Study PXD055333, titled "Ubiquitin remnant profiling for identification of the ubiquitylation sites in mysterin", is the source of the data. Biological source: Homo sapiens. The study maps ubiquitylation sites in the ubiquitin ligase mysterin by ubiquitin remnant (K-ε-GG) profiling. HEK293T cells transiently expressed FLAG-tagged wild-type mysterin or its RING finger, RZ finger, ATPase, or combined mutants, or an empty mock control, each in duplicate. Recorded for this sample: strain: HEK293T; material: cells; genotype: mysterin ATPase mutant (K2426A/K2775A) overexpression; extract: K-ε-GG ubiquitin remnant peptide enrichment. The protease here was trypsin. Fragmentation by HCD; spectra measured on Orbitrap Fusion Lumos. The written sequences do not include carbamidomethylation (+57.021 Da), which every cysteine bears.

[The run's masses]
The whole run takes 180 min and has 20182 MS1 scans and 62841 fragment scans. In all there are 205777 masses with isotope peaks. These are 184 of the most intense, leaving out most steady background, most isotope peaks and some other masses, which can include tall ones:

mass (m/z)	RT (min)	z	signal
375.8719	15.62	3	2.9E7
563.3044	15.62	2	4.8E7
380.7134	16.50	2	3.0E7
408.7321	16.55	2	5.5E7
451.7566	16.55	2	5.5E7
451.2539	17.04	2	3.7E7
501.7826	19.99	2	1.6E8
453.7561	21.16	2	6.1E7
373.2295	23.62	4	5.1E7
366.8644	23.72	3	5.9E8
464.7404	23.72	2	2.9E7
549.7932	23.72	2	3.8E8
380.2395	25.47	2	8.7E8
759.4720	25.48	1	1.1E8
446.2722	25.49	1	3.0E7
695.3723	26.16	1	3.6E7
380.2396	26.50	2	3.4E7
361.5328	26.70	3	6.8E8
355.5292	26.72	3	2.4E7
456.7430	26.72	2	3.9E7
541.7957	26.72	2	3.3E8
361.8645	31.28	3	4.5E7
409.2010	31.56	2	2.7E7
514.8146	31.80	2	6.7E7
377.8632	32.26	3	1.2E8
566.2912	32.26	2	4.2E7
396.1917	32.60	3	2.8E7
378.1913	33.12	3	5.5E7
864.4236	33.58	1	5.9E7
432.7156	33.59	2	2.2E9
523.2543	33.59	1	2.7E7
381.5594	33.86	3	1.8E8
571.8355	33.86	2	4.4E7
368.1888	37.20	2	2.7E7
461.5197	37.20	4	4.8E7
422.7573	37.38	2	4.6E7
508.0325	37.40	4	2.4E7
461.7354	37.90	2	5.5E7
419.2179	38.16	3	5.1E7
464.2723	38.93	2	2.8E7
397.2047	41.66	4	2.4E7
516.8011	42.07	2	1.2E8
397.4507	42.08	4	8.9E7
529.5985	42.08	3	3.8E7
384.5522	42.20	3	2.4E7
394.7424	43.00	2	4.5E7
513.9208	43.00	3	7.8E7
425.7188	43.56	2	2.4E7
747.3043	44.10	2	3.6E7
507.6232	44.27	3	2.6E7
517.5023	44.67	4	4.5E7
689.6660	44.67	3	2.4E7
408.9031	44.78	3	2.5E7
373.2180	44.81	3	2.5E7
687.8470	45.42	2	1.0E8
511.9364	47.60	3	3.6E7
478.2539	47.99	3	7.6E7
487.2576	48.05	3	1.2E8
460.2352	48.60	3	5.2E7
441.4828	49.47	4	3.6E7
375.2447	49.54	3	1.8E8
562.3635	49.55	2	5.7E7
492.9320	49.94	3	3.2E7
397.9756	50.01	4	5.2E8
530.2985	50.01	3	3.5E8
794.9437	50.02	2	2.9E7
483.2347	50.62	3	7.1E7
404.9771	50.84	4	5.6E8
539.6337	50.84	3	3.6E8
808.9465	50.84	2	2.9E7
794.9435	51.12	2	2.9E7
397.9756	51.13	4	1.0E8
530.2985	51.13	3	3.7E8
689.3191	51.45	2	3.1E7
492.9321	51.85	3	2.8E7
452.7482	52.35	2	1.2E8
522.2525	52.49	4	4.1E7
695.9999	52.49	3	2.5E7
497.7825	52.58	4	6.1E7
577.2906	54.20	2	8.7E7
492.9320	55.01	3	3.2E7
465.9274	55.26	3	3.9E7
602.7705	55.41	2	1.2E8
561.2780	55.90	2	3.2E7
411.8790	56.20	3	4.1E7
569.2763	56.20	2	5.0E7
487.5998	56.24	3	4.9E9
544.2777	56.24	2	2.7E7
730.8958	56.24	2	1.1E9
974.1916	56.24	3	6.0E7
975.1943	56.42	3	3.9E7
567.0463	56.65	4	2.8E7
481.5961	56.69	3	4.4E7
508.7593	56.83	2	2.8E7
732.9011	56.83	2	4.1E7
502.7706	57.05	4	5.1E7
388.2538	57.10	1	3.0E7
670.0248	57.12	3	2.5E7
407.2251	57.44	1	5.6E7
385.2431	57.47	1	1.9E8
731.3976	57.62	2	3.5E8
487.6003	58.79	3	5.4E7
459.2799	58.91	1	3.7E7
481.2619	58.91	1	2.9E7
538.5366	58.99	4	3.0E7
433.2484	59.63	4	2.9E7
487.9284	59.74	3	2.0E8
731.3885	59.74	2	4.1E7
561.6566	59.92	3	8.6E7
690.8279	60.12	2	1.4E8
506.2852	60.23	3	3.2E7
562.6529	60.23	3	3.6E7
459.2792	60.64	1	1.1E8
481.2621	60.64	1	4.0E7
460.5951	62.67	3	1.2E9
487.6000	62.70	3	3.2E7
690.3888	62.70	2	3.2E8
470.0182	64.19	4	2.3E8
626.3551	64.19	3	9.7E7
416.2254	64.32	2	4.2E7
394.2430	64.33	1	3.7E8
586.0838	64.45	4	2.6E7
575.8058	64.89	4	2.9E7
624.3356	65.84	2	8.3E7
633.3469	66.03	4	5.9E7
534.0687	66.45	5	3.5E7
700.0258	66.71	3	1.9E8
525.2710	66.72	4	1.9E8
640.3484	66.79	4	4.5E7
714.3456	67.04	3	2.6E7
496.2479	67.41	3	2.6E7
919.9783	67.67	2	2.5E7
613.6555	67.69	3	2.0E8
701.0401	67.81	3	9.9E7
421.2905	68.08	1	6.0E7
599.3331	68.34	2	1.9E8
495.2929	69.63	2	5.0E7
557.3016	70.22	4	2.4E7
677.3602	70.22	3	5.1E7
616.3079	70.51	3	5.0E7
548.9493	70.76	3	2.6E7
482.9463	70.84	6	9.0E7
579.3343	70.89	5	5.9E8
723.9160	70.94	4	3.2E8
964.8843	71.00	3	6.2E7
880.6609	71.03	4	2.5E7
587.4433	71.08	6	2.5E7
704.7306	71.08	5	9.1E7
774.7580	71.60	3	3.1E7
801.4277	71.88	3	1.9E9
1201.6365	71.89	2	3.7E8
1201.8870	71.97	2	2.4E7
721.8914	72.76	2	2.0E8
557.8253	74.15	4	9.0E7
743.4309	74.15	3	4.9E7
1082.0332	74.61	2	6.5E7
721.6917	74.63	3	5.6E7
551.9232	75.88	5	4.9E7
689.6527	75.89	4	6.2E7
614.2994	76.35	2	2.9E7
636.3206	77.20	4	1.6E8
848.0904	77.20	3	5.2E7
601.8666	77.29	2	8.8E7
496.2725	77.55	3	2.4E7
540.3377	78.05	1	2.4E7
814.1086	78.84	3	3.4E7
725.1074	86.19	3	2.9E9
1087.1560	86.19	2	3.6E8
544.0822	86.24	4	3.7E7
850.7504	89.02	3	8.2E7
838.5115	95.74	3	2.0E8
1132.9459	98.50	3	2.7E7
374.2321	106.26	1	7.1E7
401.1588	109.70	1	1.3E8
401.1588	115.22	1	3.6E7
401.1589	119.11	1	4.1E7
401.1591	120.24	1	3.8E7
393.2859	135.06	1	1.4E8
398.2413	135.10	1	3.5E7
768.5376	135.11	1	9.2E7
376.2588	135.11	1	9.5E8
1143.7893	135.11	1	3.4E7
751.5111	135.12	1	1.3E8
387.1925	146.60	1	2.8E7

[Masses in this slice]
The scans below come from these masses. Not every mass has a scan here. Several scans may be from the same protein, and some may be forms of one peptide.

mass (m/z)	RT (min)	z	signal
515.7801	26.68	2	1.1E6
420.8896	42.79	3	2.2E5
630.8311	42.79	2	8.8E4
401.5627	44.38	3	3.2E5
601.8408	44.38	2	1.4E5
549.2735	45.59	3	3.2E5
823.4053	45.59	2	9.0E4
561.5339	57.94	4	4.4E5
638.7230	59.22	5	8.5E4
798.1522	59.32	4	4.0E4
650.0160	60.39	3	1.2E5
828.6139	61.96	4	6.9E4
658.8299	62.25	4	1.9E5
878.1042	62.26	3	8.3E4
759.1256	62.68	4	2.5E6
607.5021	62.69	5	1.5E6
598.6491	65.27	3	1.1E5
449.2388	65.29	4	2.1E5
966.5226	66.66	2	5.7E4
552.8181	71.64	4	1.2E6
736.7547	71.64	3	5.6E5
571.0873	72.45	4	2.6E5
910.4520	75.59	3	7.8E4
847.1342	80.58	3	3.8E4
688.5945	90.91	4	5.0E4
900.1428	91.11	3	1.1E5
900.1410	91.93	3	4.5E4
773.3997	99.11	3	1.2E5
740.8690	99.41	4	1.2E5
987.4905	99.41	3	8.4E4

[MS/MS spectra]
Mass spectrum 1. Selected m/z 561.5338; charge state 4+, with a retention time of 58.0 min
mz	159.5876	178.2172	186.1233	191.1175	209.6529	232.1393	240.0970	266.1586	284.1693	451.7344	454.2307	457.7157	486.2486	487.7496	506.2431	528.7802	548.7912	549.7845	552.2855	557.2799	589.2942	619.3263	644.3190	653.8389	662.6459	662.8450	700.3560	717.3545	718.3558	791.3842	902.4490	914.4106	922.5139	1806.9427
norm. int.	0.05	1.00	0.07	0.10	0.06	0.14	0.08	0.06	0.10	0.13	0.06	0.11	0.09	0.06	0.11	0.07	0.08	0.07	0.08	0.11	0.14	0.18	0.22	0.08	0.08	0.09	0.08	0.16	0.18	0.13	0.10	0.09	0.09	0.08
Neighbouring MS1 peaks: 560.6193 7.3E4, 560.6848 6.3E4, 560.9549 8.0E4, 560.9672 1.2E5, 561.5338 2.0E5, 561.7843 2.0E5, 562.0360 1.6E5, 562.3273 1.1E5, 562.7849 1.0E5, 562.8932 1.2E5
Annotated peaks: 284.1693 is y2, 486.2486 is y4, 557.2799 is y5, 644.3190 is y6, 791.3842 is y7, 914.4106 is b7, 457.7157 is b7^2, 506.2431 is b8^2, 619.3263 is b10^2, 662.8450 is b11^2, 266.1586 is y2-H2O, 653.8389 is b11-H2O^2, 718.3558 is b12-NH3^2, 454.2307 is int(QDPL)
Matches:
- HK[GG]GHPQDPLLSQFSAMAHK (99%)

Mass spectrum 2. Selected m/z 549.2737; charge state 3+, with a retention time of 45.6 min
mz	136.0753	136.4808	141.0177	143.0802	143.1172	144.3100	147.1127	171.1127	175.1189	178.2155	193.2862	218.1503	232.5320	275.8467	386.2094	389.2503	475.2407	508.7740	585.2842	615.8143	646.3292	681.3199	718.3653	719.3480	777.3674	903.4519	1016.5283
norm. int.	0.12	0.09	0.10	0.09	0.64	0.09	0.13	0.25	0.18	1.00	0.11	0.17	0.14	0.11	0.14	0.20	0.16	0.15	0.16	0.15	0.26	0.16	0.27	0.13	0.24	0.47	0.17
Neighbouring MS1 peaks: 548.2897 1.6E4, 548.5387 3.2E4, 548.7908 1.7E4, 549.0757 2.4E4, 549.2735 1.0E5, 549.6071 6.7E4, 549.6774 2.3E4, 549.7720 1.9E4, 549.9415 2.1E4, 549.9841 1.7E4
Annotated peaks: 147.1127 is y1, 218.1503 is y2, 718.3653 is y5, 903.4519 is y7, 1016.5283 is y8, 508.7740 is y8^2, 681.3199 is y11^2, 171.1127 is b2, 386.2094 is b4, 143.1172 is a2
Matches:
- GLNTDELGQK[GG]EEAK (99%)

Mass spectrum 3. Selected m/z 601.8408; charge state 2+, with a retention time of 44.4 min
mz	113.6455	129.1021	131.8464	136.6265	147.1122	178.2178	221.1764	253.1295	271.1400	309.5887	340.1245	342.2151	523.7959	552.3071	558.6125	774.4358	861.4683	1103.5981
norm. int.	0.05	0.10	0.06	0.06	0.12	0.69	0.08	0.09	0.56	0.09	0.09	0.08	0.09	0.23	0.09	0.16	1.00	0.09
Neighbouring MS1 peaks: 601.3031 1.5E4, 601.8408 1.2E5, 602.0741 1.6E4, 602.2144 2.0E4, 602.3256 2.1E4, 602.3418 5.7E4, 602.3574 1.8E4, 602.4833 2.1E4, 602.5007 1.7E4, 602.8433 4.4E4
Annotated peaks: 147.1122 is y1, 774.4358 is y7, 861.4683 is y8, 1103.5981 is y9, 552.3071 is y9^2, 342.2151 is b2, 129.1021 is y1-H2O
Matches:
- VK[GG]SLNDITAK (90%)

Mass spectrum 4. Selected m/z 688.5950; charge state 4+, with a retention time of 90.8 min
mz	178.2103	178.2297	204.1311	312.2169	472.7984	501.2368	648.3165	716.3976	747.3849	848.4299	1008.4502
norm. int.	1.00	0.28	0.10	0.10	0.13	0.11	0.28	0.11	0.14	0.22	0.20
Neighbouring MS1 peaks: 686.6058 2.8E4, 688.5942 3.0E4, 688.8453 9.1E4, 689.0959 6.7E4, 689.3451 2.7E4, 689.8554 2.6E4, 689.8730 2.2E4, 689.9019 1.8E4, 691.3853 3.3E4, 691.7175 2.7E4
Annotated peaks: 204.1311 is y2, 648.3165 is y6, 747.3849 is y7, 848.4299 is y8, 1008.4502 is y9
Matches:
- QATGGAAK[GG]VSQFLVDGVCTVANCVGK (60%)
- something unlisted (40%)

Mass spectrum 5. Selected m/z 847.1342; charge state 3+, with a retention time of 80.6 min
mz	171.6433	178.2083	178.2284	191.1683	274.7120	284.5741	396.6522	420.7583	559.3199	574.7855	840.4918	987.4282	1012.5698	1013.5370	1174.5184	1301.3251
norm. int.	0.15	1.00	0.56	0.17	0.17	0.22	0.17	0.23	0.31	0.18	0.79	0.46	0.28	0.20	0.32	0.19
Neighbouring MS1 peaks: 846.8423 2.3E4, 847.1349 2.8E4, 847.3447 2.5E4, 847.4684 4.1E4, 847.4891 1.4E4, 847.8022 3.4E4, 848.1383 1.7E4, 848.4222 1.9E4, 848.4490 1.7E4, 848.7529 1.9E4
Annotated peaks: 559.3199 is y5, 840.4918 is y8, 420.7583 is y8^2, 1012.5698 is y10, 1013.5370 is y18-H2O^2
Matches:
- ALPLTK[GG]VVQNDAYTAPALPSSIR (60%)
- something unlisted (40%)

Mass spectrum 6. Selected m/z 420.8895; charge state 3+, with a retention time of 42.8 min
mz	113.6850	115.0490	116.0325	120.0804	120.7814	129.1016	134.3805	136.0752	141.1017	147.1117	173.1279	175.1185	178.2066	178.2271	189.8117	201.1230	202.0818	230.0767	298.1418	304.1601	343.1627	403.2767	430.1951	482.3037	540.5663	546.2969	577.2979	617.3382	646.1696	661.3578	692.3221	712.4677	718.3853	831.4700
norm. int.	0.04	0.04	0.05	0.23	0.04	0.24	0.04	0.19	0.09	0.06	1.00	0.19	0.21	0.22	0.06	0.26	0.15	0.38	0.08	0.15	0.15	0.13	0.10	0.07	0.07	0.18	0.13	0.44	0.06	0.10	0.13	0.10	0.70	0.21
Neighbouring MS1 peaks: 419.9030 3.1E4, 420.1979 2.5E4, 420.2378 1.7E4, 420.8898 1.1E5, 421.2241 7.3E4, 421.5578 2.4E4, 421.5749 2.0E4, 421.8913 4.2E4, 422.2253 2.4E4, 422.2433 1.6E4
Annotated peaks: 175.1185 is y1, 304.1601 is y2, 546.2969 is y3, 617.3382 is y4, 718.3853 is y5, 831.4700 is y6, 201.1230 is b2, 430.1951 is b4, 298.1418 is b3-NH3, 173.1279 is a2, 202.0818 is int(ND-CO), 230.0767 is int(ND), 343.1627 is int(LND)
Matches:
- SLNDITAK[GG]ER (99%)

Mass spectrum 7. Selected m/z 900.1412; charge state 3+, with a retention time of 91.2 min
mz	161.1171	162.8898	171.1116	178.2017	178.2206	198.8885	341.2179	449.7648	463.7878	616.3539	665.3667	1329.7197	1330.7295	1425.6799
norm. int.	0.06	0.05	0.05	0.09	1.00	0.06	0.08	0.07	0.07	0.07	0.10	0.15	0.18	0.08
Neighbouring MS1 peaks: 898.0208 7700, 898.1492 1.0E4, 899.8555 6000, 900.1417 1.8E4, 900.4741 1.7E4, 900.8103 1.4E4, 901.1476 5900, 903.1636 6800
Annotated peaks: 341.2179 is y3, 1329.7197 is y10, 665.3667 is y10^2, 171.1116 is b2, 1330.7295 is y10 iso1
Matches:
- GLATSLQNDLQEVPK[GG]LYPEFPPK (55%)
- something unlisted (45%)

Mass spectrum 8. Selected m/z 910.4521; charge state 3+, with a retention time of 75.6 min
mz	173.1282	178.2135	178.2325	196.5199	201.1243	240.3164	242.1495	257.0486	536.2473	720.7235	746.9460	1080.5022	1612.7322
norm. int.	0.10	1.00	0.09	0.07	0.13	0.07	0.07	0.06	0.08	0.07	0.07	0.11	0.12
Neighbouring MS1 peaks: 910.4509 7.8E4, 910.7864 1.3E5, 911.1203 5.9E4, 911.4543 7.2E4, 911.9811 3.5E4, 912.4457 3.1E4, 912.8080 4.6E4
Annotated peaks: 536.2473 is y4, 1080.5022 is y8, 1612.7322 is y13, 201.1243 is b2, 173.1282 is a2
Matches:
- TVLQTQALYVGCAMLSSQK[GG]TQCK (60%)
- something unlisted (40%)

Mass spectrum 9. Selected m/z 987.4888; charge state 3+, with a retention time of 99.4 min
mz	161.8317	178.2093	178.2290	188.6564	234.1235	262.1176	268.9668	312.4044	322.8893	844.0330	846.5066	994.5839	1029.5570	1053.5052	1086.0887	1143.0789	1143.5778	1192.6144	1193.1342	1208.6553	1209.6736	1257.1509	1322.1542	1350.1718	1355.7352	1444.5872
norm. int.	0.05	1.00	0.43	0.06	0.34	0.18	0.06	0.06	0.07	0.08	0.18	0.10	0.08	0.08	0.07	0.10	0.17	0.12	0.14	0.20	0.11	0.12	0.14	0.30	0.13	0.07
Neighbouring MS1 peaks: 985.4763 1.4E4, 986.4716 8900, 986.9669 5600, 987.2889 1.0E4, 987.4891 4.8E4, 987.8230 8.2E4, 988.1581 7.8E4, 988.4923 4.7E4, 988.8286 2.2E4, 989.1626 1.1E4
Annotated peaks: 846.5066 is y7, 1208.6553 is y10, 1355.7352 is y11, 1143.0789 is y19^2, 1192.6144 is y20^2, 1257.1509 is y21^2, 1350.1718 is y23^2, 262.1176 is b2, 234.1235 is a2, 1143.5778 is y19^2 iso1
Matches:
- NFGEEVDDESLKELFSQFGK[GG]TLSVK (90%)

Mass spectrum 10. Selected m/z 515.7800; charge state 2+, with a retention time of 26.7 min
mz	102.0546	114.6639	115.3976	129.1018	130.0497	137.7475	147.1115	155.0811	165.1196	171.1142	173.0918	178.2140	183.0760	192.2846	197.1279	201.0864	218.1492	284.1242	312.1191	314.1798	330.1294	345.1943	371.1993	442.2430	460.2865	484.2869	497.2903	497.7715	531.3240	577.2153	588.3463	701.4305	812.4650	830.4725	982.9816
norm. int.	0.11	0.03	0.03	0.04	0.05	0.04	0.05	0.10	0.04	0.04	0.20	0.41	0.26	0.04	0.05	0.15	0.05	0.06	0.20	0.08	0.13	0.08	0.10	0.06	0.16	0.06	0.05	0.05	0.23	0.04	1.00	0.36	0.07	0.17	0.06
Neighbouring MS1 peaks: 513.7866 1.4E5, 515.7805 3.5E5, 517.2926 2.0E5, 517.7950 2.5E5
Annotated peaks: 147.1115 is y1, 218.1492 is y2, 460.2865 is y3, 531.3240 is y4, 588.3463 is y5, 701.4305 is y6, 830.4725 is y7, 201.0864 is b2, 330.1294 is b3, 129.1018 is y1-H2O, 812.4650 is y7-H2O, 183.0760 is b2-H2O, 312.1191 is b3-H2O, 102.0546 is a1, 173.0918 is a2, 171.1142 is int(LG), 314.1798 is int(AK[GG]), 442.2430 is int(GAK[GG]A), 484.2869 is int(LGAK[GG])
Matches:
- EAELGAK[GG]AK (99%)

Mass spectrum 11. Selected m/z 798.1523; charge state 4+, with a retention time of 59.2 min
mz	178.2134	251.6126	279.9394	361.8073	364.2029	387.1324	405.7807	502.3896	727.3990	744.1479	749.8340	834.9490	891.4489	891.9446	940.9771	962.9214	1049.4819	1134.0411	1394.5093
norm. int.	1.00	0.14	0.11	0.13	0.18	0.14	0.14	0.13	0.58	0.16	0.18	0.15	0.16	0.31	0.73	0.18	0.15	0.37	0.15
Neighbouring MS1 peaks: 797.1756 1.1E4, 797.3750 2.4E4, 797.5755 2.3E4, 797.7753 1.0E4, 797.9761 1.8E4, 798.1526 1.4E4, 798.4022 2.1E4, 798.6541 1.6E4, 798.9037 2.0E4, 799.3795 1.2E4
Annotated peaks: 727.3990 is y6, 364.2029 is y6^2, 891.4489 is b15^2, 940.9771 is b16^2, 1134.0411 is b19^2, 387.1324 is int(PCE), 891.9446 is b15^2 iso1
Matches:
- RAK[GG]DTSSEEVNLSHIVPCEPVPEEKPK (60%)
- something unlisted (40%)

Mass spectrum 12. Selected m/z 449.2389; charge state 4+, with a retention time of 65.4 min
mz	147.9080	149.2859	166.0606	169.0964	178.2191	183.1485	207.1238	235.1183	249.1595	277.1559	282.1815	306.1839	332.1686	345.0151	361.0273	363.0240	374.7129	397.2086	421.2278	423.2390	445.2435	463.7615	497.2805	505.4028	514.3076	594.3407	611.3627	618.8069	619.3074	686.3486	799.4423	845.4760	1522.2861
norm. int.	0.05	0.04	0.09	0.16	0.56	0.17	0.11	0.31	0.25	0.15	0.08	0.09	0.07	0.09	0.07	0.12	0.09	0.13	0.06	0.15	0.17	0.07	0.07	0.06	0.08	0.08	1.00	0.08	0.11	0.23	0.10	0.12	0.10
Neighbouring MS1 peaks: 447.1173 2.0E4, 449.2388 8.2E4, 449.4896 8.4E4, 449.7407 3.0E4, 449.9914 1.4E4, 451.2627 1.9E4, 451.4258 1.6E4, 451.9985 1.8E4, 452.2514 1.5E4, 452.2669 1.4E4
Annotated peaks: 514.3076 is y3, 611.3627 is y4, 306.1839 is y4^2, 374.7129 is y5^2, 845.4760 is y6, 423.2390 is y6^2, 618.8069 is y9^2, 277.1559 is b2, 445.2435 is b4, 497.2805 is y3-NH3, 249.1595 is a2, 169.0964 is int(PA), 207.1238 is int(PH-CO), 235.1183 is int(PH), 282.1815 is int(LPA), 332.1686 is int(PHP), 397.2086 is int(PALD), 619.3074 is y9^2 iso1
Matches:
- YLPALDEFPHPPK[GG]R (99%)

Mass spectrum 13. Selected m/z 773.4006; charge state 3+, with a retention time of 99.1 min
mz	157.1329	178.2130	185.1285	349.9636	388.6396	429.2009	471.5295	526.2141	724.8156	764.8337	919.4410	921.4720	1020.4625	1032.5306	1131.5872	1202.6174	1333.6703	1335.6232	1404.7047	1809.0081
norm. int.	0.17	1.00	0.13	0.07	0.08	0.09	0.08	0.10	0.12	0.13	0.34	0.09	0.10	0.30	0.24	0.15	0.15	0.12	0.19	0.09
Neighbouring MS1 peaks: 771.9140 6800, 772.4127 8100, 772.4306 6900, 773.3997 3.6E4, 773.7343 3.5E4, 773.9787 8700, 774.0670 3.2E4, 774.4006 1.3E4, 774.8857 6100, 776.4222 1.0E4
Annotated peaks: 919.4410 is y6, 1032.5306 is y7, 1131.5872 is y8, 1202.6174 is y9, 1333.6703 is y10, 1404.7047 is y11, 185.1285 is b2, 429.2009 is b4, 157.1329 is a2
Matches:
- ALEDITASIAMAVIQQK[GG]MDR (90%)

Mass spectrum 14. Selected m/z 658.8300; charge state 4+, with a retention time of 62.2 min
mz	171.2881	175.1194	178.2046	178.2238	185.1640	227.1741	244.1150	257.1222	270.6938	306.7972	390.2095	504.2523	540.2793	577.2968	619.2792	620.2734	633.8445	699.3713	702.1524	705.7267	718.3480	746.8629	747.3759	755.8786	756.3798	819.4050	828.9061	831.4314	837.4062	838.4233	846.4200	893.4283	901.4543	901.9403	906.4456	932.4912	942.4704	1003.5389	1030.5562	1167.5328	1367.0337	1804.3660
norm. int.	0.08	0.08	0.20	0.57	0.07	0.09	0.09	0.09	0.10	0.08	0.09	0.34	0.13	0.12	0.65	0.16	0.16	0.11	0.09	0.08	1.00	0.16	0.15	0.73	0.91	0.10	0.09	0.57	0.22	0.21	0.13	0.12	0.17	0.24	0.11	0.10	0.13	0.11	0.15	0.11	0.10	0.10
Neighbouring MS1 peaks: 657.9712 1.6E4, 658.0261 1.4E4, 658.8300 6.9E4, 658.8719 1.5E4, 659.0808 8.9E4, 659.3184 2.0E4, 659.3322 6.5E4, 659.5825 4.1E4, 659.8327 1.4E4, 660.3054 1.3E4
Annotated peaks: 175.1194 is y1, 390.2095 is y3, 504.2523 is y4, 619.2792 is y5, 718.3480 is y6, 831.4314 is y7, 577.2968 is b10^2, 633.8445 is b11^2, 755.8786 is b13^2, 837.4062 is b14^2, 244.1150 is y4-NH3^2, 942.4704 is y8-NH3, 838.4233 is y14-H2O^2, 227.1741 is int(LL), 756.3798 is b13^2 iso1
Matches:
- K[GG]TATQTGHTLLEDYQIVDNSQR (90%)

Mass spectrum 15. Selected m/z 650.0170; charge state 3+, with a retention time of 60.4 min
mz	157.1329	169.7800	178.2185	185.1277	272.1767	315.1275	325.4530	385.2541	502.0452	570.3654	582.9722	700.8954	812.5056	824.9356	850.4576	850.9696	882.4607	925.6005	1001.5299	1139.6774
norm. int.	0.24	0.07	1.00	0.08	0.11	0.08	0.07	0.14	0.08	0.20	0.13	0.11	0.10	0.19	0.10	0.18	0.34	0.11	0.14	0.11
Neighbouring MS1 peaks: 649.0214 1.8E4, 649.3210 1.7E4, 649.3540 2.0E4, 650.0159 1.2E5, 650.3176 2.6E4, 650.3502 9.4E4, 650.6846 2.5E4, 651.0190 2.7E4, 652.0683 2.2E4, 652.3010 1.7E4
Annotated peaks: 385.2541 is y3, 570.3654 is y5, 812.5056 is y6, 925.6005 is y7, 1139.6774 is y9, 700.8954 is y11^2, 824.9356 is y13^2, 882.4607 is y14^2, 185.1277 is b2, 850.4576 is y14-CH4SO^2, 157.1329 is a2
Matches:
- ALDTM[Oxidation]NFDVIK[GG]GKPIR (95%)

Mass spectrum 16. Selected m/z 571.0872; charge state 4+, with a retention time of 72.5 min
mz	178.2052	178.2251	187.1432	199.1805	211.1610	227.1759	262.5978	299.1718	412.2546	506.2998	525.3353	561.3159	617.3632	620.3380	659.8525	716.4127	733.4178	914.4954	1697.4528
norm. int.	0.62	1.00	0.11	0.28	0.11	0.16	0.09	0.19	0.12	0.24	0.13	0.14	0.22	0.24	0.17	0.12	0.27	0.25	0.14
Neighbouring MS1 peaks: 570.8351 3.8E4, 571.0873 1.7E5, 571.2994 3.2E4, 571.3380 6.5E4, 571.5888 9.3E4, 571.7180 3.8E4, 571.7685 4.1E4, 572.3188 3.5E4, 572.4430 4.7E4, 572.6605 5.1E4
Annotated peaks: 506.2998 is y4, 620.3380 is y5, 733.4178 is y6, 299.1718 is b3, 412.2546 is b4, 525.3353 is b5, 716.4127 is b13-H2O^2
Matches:
- VAQILK[GG]EPKVAASVLNPYVK (55%)
- VAQILKEPK[GG]VAASVLNPYVK (35%)
The site of the modification is ambiguous.

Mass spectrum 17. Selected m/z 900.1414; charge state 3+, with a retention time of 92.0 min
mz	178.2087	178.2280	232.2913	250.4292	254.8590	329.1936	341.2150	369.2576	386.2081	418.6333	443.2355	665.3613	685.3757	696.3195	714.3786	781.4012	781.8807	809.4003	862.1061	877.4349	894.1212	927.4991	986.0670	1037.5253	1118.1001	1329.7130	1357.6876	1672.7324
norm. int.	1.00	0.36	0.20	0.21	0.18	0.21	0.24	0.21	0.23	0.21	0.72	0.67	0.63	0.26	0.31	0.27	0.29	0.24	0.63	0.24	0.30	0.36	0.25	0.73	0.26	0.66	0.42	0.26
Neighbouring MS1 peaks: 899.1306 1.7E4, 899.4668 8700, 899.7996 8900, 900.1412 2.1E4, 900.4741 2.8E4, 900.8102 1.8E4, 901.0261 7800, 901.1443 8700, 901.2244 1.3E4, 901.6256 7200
Annotated peaks: 341.2150 is y3, 714.3786 is y6, 877.4349 is y7, 1329.7130 is y10, 665.3613 is y10^2
Matches:
- GLATSLQNDLQEVPK[GG]LYPEFPPK (60%)
- something unlisted (40%)

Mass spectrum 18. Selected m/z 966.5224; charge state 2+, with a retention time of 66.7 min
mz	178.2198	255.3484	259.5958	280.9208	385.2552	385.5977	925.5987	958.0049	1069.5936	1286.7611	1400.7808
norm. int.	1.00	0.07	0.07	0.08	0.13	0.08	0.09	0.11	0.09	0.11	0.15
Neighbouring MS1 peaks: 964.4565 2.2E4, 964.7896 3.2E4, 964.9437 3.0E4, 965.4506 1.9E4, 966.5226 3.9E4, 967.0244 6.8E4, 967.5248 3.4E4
Annotated peaks: 385.2552 is y3, 925.5987 is y7, 1286.7611 is y10, 1400.7808 is y11, 958.0049 is prec-NH3^2
Matches:
- ALDTMNFDVIK[GG]GKPIR (45%)
- ALDTMNFDVIKGK[GG]PIR (45%)
The site of the modification is ambiguous.

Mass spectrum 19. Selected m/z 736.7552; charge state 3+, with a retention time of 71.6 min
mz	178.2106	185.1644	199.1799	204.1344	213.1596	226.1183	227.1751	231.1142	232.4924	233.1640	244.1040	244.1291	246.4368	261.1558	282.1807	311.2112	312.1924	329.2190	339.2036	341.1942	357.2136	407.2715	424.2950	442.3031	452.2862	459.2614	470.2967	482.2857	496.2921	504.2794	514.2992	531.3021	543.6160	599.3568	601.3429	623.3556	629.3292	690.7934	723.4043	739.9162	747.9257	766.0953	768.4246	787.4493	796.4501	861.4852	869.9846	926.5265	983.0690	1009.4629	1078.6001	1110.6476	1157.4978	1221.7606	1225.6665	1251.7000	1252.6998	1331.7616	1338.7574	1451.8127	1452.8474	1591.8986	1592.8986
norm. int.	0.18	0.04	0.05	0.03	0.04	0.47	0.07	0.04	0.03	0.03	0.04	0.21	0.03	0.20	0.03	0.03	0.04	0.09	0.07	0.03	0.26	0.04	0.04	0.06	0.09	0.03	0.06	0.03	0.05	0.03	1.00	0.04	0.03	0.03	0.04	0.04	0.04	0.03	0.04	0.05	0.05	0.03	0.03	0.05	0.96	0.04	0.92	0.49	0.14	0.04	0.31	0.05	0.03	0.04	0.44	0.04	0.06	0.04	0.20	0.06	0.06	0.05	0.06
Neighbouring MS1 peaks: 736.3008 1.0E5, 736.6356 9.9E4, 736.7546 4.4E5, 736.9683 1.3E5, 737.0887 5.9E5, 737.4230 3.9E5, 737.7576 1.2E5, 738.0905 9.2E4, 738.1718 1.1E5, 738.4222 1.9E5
Annotated peaks: 204.1344 is y2, 261.1558 is y3, 514.2992 is y6, 629.3292 is y7, 1251.7000 is y12, 747.9257 is y14^2, 1591.8986 is y15, 796.4501 is y15^2, 869.9846 is y16^2, 926.5265 is y17^2, 983.0690 is y18^2, 244.1291 is b3, 357.2136 is b4, 470.2967 is b5, 787.4493 is y15-H2O^2, 226.1183 is b3-H2O, 339.2036 is b4-H2O, 452.2862 is b5-H2O, 599.3568 is b6-H2O, 329.2190 is a4, 442.3031 is a5, 185.1644 is int(VL-CO), 199.1799 is int(LL-CO), 213.1596 is int(VL), 227.1751 is int(LL), 341.1942 is int(PSR), 1252.6998 is y12 iso1, 1592.8986 is y15 iso1
Matches:
- GSVLLFPSRPGLLK[GG]DPGVGGK (99%)

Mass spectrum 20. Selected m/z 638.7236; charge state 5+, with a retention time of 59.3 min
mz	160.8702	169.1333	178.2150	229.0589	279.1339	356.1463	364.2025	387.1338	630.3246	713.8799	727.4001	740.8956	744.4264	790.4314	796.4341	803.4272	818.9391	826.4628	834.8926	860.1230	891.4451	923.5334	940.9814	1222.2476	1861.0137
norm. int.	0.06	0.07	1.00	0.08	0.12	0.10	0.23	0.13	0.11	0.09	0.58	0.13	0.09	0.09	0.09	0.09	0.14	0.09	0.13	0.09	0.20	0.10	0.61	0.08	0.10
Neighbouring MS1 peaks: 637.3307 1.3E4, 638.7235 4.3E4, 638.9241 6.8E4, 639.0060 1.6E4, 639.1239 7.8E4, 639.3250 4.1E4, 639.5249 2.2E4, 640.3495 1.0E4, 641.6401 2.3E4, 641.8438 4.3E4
Annotated peaks: 727.4001 is y6, 364.2025 is y6^2, 826.4628 is y7, 923.5334 is y8, 834.8926 is b14^2, 891.4451 is b15^2, 940.9814 is b16^2, 356.1463 is int(PEE), 387.1338 is int(PCE)
Matches:
- RAK[GG]DTSSEEVNLSHIVPCEPVPEEKPK (60%)
- something unlisted (40%)

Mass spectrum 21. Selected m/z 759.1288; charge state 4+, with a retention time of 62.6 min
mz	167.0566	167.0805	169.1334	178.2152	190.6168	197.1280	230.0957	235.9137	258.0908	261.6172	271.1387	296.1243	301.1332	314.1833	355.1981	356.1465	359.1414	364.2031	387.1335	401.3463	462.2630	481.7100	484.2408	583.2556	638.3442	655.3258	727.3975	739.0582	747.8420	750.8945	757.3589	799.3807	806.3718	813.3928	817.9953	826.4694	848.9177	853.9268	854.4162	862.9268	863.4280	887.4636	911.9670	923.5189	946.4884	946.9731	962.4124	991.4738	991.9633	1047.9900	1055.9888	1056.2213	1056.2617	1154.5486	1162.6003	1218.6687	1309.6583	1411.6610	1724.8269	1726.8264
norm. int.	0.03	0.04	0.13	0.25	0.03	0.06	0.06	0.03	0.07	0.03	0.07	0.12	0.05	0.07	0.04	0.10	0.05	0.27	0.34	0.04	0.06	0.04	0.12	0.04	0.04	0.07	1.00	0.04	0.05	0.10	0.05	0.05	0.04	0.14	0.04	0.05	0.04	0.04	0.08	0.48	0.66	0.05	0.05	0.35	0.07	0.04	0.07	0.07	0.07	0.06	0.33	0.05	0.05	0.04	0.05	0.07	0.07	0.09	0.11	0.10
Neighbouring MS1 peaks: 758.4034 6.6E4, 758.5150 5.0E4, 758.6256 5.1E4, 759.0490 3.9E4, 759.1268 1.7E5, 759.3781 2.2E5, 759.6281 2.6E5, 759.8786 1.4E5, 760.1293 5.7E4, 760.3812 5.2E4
Annotated peaks: 727.3975 is y6, 364.2031 is y6^2, 826.4694 is y7, 923.5189 is y8, 462.2630 is y8^2, 1309.6583 is y11, 655.3258 is y11^2, 314.1833 is b2, 962.4124 is b8, 481.7100 is b8^2, 813.3928 is b14^2, 1724.8269 is b15, 862.9268 is b15^2, 991.4738 is b17^2, 1055.9888 is b18^2, 355.1981 is y6-H2O^2, 747.8420 is b13-H2O^2, 853.9268 is b15-H2O^2, 854.4162 is b15-NH3^2, 169.1334 is int(VP-CO), 197.1280 is int(VP), 230.0957 is int(PC-CO), 258.0908 is int(PC), 356.1465 is int(PEE), 387.1335 is int(PCE), 484.2408 is int(PEEK), 583.2556 is int(PCEPV), 863.4280 is b15^2 iso1
Matches:
- AK[GG]DTSSEEVNLSHIVPCEPVPEEKPK (90%)

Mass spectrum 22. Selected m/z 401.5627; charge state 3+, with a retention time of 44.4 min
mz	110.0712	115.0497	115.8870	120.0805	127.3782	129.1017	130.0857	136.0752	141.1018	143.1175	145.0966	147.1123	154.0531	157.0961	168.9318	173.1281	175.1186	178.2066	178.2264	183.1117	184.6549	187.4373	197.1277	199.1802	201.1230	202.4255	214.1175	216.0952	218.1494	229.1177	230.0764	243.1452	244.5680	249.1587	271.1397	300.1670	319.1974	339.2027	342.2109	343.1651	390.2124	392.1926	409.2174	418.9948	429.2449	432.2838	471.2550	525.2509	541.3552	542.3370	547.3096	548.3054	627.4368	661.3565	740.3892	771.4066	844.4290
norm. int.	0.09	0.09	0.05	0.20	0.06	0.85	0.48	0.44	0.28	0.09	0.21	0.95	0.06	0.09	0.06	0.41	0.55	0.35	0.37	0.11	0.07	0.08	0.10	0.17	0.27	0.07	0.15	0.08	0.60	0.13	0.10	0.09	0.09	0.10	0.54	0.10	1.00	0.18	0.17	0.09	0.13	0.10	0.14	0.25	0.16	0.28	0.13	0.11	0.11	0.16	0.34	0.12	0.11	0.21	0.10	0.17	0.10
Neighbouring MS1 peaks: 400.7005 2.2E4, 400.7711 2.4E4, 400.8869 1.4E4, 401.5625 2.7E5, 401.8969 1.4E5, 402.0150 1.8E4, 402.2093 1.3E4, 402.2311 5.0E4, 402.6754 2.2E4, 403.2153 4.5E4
Annotated peaks: 147.1123 is y1, 218.1494 is y2, 319.1974 is y3, 432.2838 is y4, 547.3096 is y5, 661.3565 is y6, 342.2109 is b2, 429.2449 is b3, 542.3370 is b4, 771.4066 is b6, 129.1017 is y1-H2O, 130.0857 is y1-NH3, 201.1230 is y2-NH3, 844.4290 is y8-NH3
Matches:
- VK[GG]SLNDITAK (99%)

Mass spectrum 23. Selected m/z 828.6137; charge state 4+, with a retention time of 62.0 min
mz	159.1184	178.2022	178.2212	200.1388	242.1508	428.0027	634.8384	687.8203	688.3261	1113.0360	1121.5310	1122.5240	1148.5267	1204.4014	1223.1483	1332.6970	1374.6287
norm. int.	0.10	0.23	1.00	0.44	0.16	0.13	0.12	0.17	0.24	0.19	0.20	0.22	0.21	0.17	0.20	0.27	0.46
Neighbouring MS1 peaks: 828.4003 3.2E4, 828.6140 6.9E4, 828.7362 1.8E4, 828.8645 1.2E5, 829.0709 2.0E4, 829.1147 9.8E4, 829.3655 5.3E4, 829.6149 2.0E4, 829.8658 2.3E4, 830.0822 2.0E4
Annotated peaks: 1148.5267 is y9, 1374.6287 is y11, 687.8203 is y11^2, 688.3261 is y17^3, 200.1388 is a2
Matches:
- NICEGGEEMDNKFGVEQPEGDEDLTK[GG]EK (55%)
- something unlisted (45%)

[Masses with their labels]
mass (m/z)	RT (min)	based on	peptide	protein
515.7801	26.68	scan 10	EAELGAK[GG]AK	PABPC4
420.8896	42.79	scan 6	SLNDITAK[GG]ER	ATP5PO
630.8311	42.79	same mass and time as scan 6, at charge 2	SLNDITAK[GG]ER	ATP5PO
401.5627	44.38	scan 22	VK[GG]SLNDITAK	ATP5PO
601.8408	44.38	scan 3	VK[GG]SLNDITAK	ATP5PO
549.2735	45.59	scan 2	GLNTDELGQK[GG]EEAK	SPART
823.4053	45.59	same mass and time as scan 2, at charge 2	GLNTDELGQK[GG]EEAK	SPART
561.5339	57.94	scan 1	HK[GG]GHPQDPLLSQFSAMAHK	GEMIN4
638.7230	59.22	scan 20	RAK[GG]DTSSEEVNLSHIVPCEPVPEEKPK (uncertain)	SPART, if the peptide is right
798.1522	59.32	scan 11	RAK[GG]DTSSEEVNLSHIVPCEPVPEEKPK (uncertain)	SPART, if the peptide is right
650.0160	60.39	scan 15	ALDTM[Oxidation]NFDVIK[GG]GKPIR	PABPC4
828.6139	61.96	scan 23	NICEGGEEMDNKFGVEQPEGDEDLTK[GG]EK (uncertain)	POLR2A, if the peptide is right
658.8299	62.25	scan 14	K[GG]TATQTGHTLLEDYQIVDNSQR	SPART
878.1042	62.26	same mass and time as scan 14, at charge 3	K[GG]TATQTGHTLLEDYQIVDNSQR	SPART
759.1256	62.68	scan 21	AK[GG]DTSSEEVNLSHIVPCEPVPEEKPK	SPART
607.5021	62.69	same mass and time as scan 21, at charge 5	AK[GG]DTSSEEVNLSHIVPCEPVPEEKPK	SPART
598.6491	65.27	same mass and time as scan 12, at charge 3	YLPALDEFPHPPK[GG]R	GEMIN4
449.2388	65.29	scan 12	YLPALDEFPHPPK[GG]R	GEMIN4
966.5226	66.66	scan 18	ALDTMNFDVIK[GG]GKPIR (site uncertain)	PABPC4
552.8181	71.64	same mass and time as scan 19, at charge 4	GSVLLFPSRPGLLK[GG]DPGVGGK	WDR6
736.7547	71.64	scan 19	GSVLLFPSRPGLLK[GG]DPGVGGK	WDR6
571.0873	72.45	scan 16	VAQILK[GG]EPKVAASVLNPYVK (site uncertain)	ATP5PO
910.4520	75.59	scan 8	TVLQTQALYVGCAMLSSQK[GG]TQCK (uncertain)	HEATR1, if the peptide is right
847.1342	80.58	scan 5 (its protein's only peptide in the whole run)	ALPLTK[GG]VVQNDAYTAPALPSSIR (uncertain)	POLDIP3, if the peptide is right (rests on one peptide)
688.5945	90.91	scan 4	QATGGAAK[GG]VSQFLVDGVCTVANCVGK (uncertain)	SPART, if the peptide is right
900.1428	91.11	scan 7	GLATSLQNDLQEVPK[GG]LYPEFPPK (uncertain)	SPART, if the peptide is right
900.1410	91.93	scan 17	GLATSLQNDLQEVPK[GG]LYPEFPPK (uncertain)	SPART, if the peptide is right
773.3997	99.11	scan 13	ALEDITASIAMAVIQQK[GG]MDR	GEMIN4
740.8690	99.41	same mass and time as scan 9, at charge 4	NFGEEVDDESLKELFSQFGK[GG]TLSVK	PABPC4
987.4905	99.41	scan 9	NFGEEVDDESLKELFSQFGK[GG]TLSVK	PABPC4

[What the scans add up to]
- Scans 1, 12 and 13: 3 peptides of Gem-associated protein 4 (GEMIN4, P57678). These scans cover residues 170-202 and 398-417 of its 1058 residues.
- Scans 2, 14 and 21: 3 peptides of Spartin (SPART, Q8N0X7). These scans cover residues 30-43, 389-414 and 615-636 of its 666 residues. Scans 4, 7, 11, 17 and 20 may belong here too.
- Scans 3, 6, 16 and 22: 3 peptides of ATP synthase peripheral stalk subunit OSCP, mitochondrial (ATP5PO, P48047). These scans cover residues 65-84 and 89-100 of its 213 residues.
- Scans 9, 10, 15 and 18: 3 peptides of Polyadenylate-binding protein 4 (PABPC4, Q13310). These scans cover residues 68-83, 180-188 and 197-221 of its 644 residues.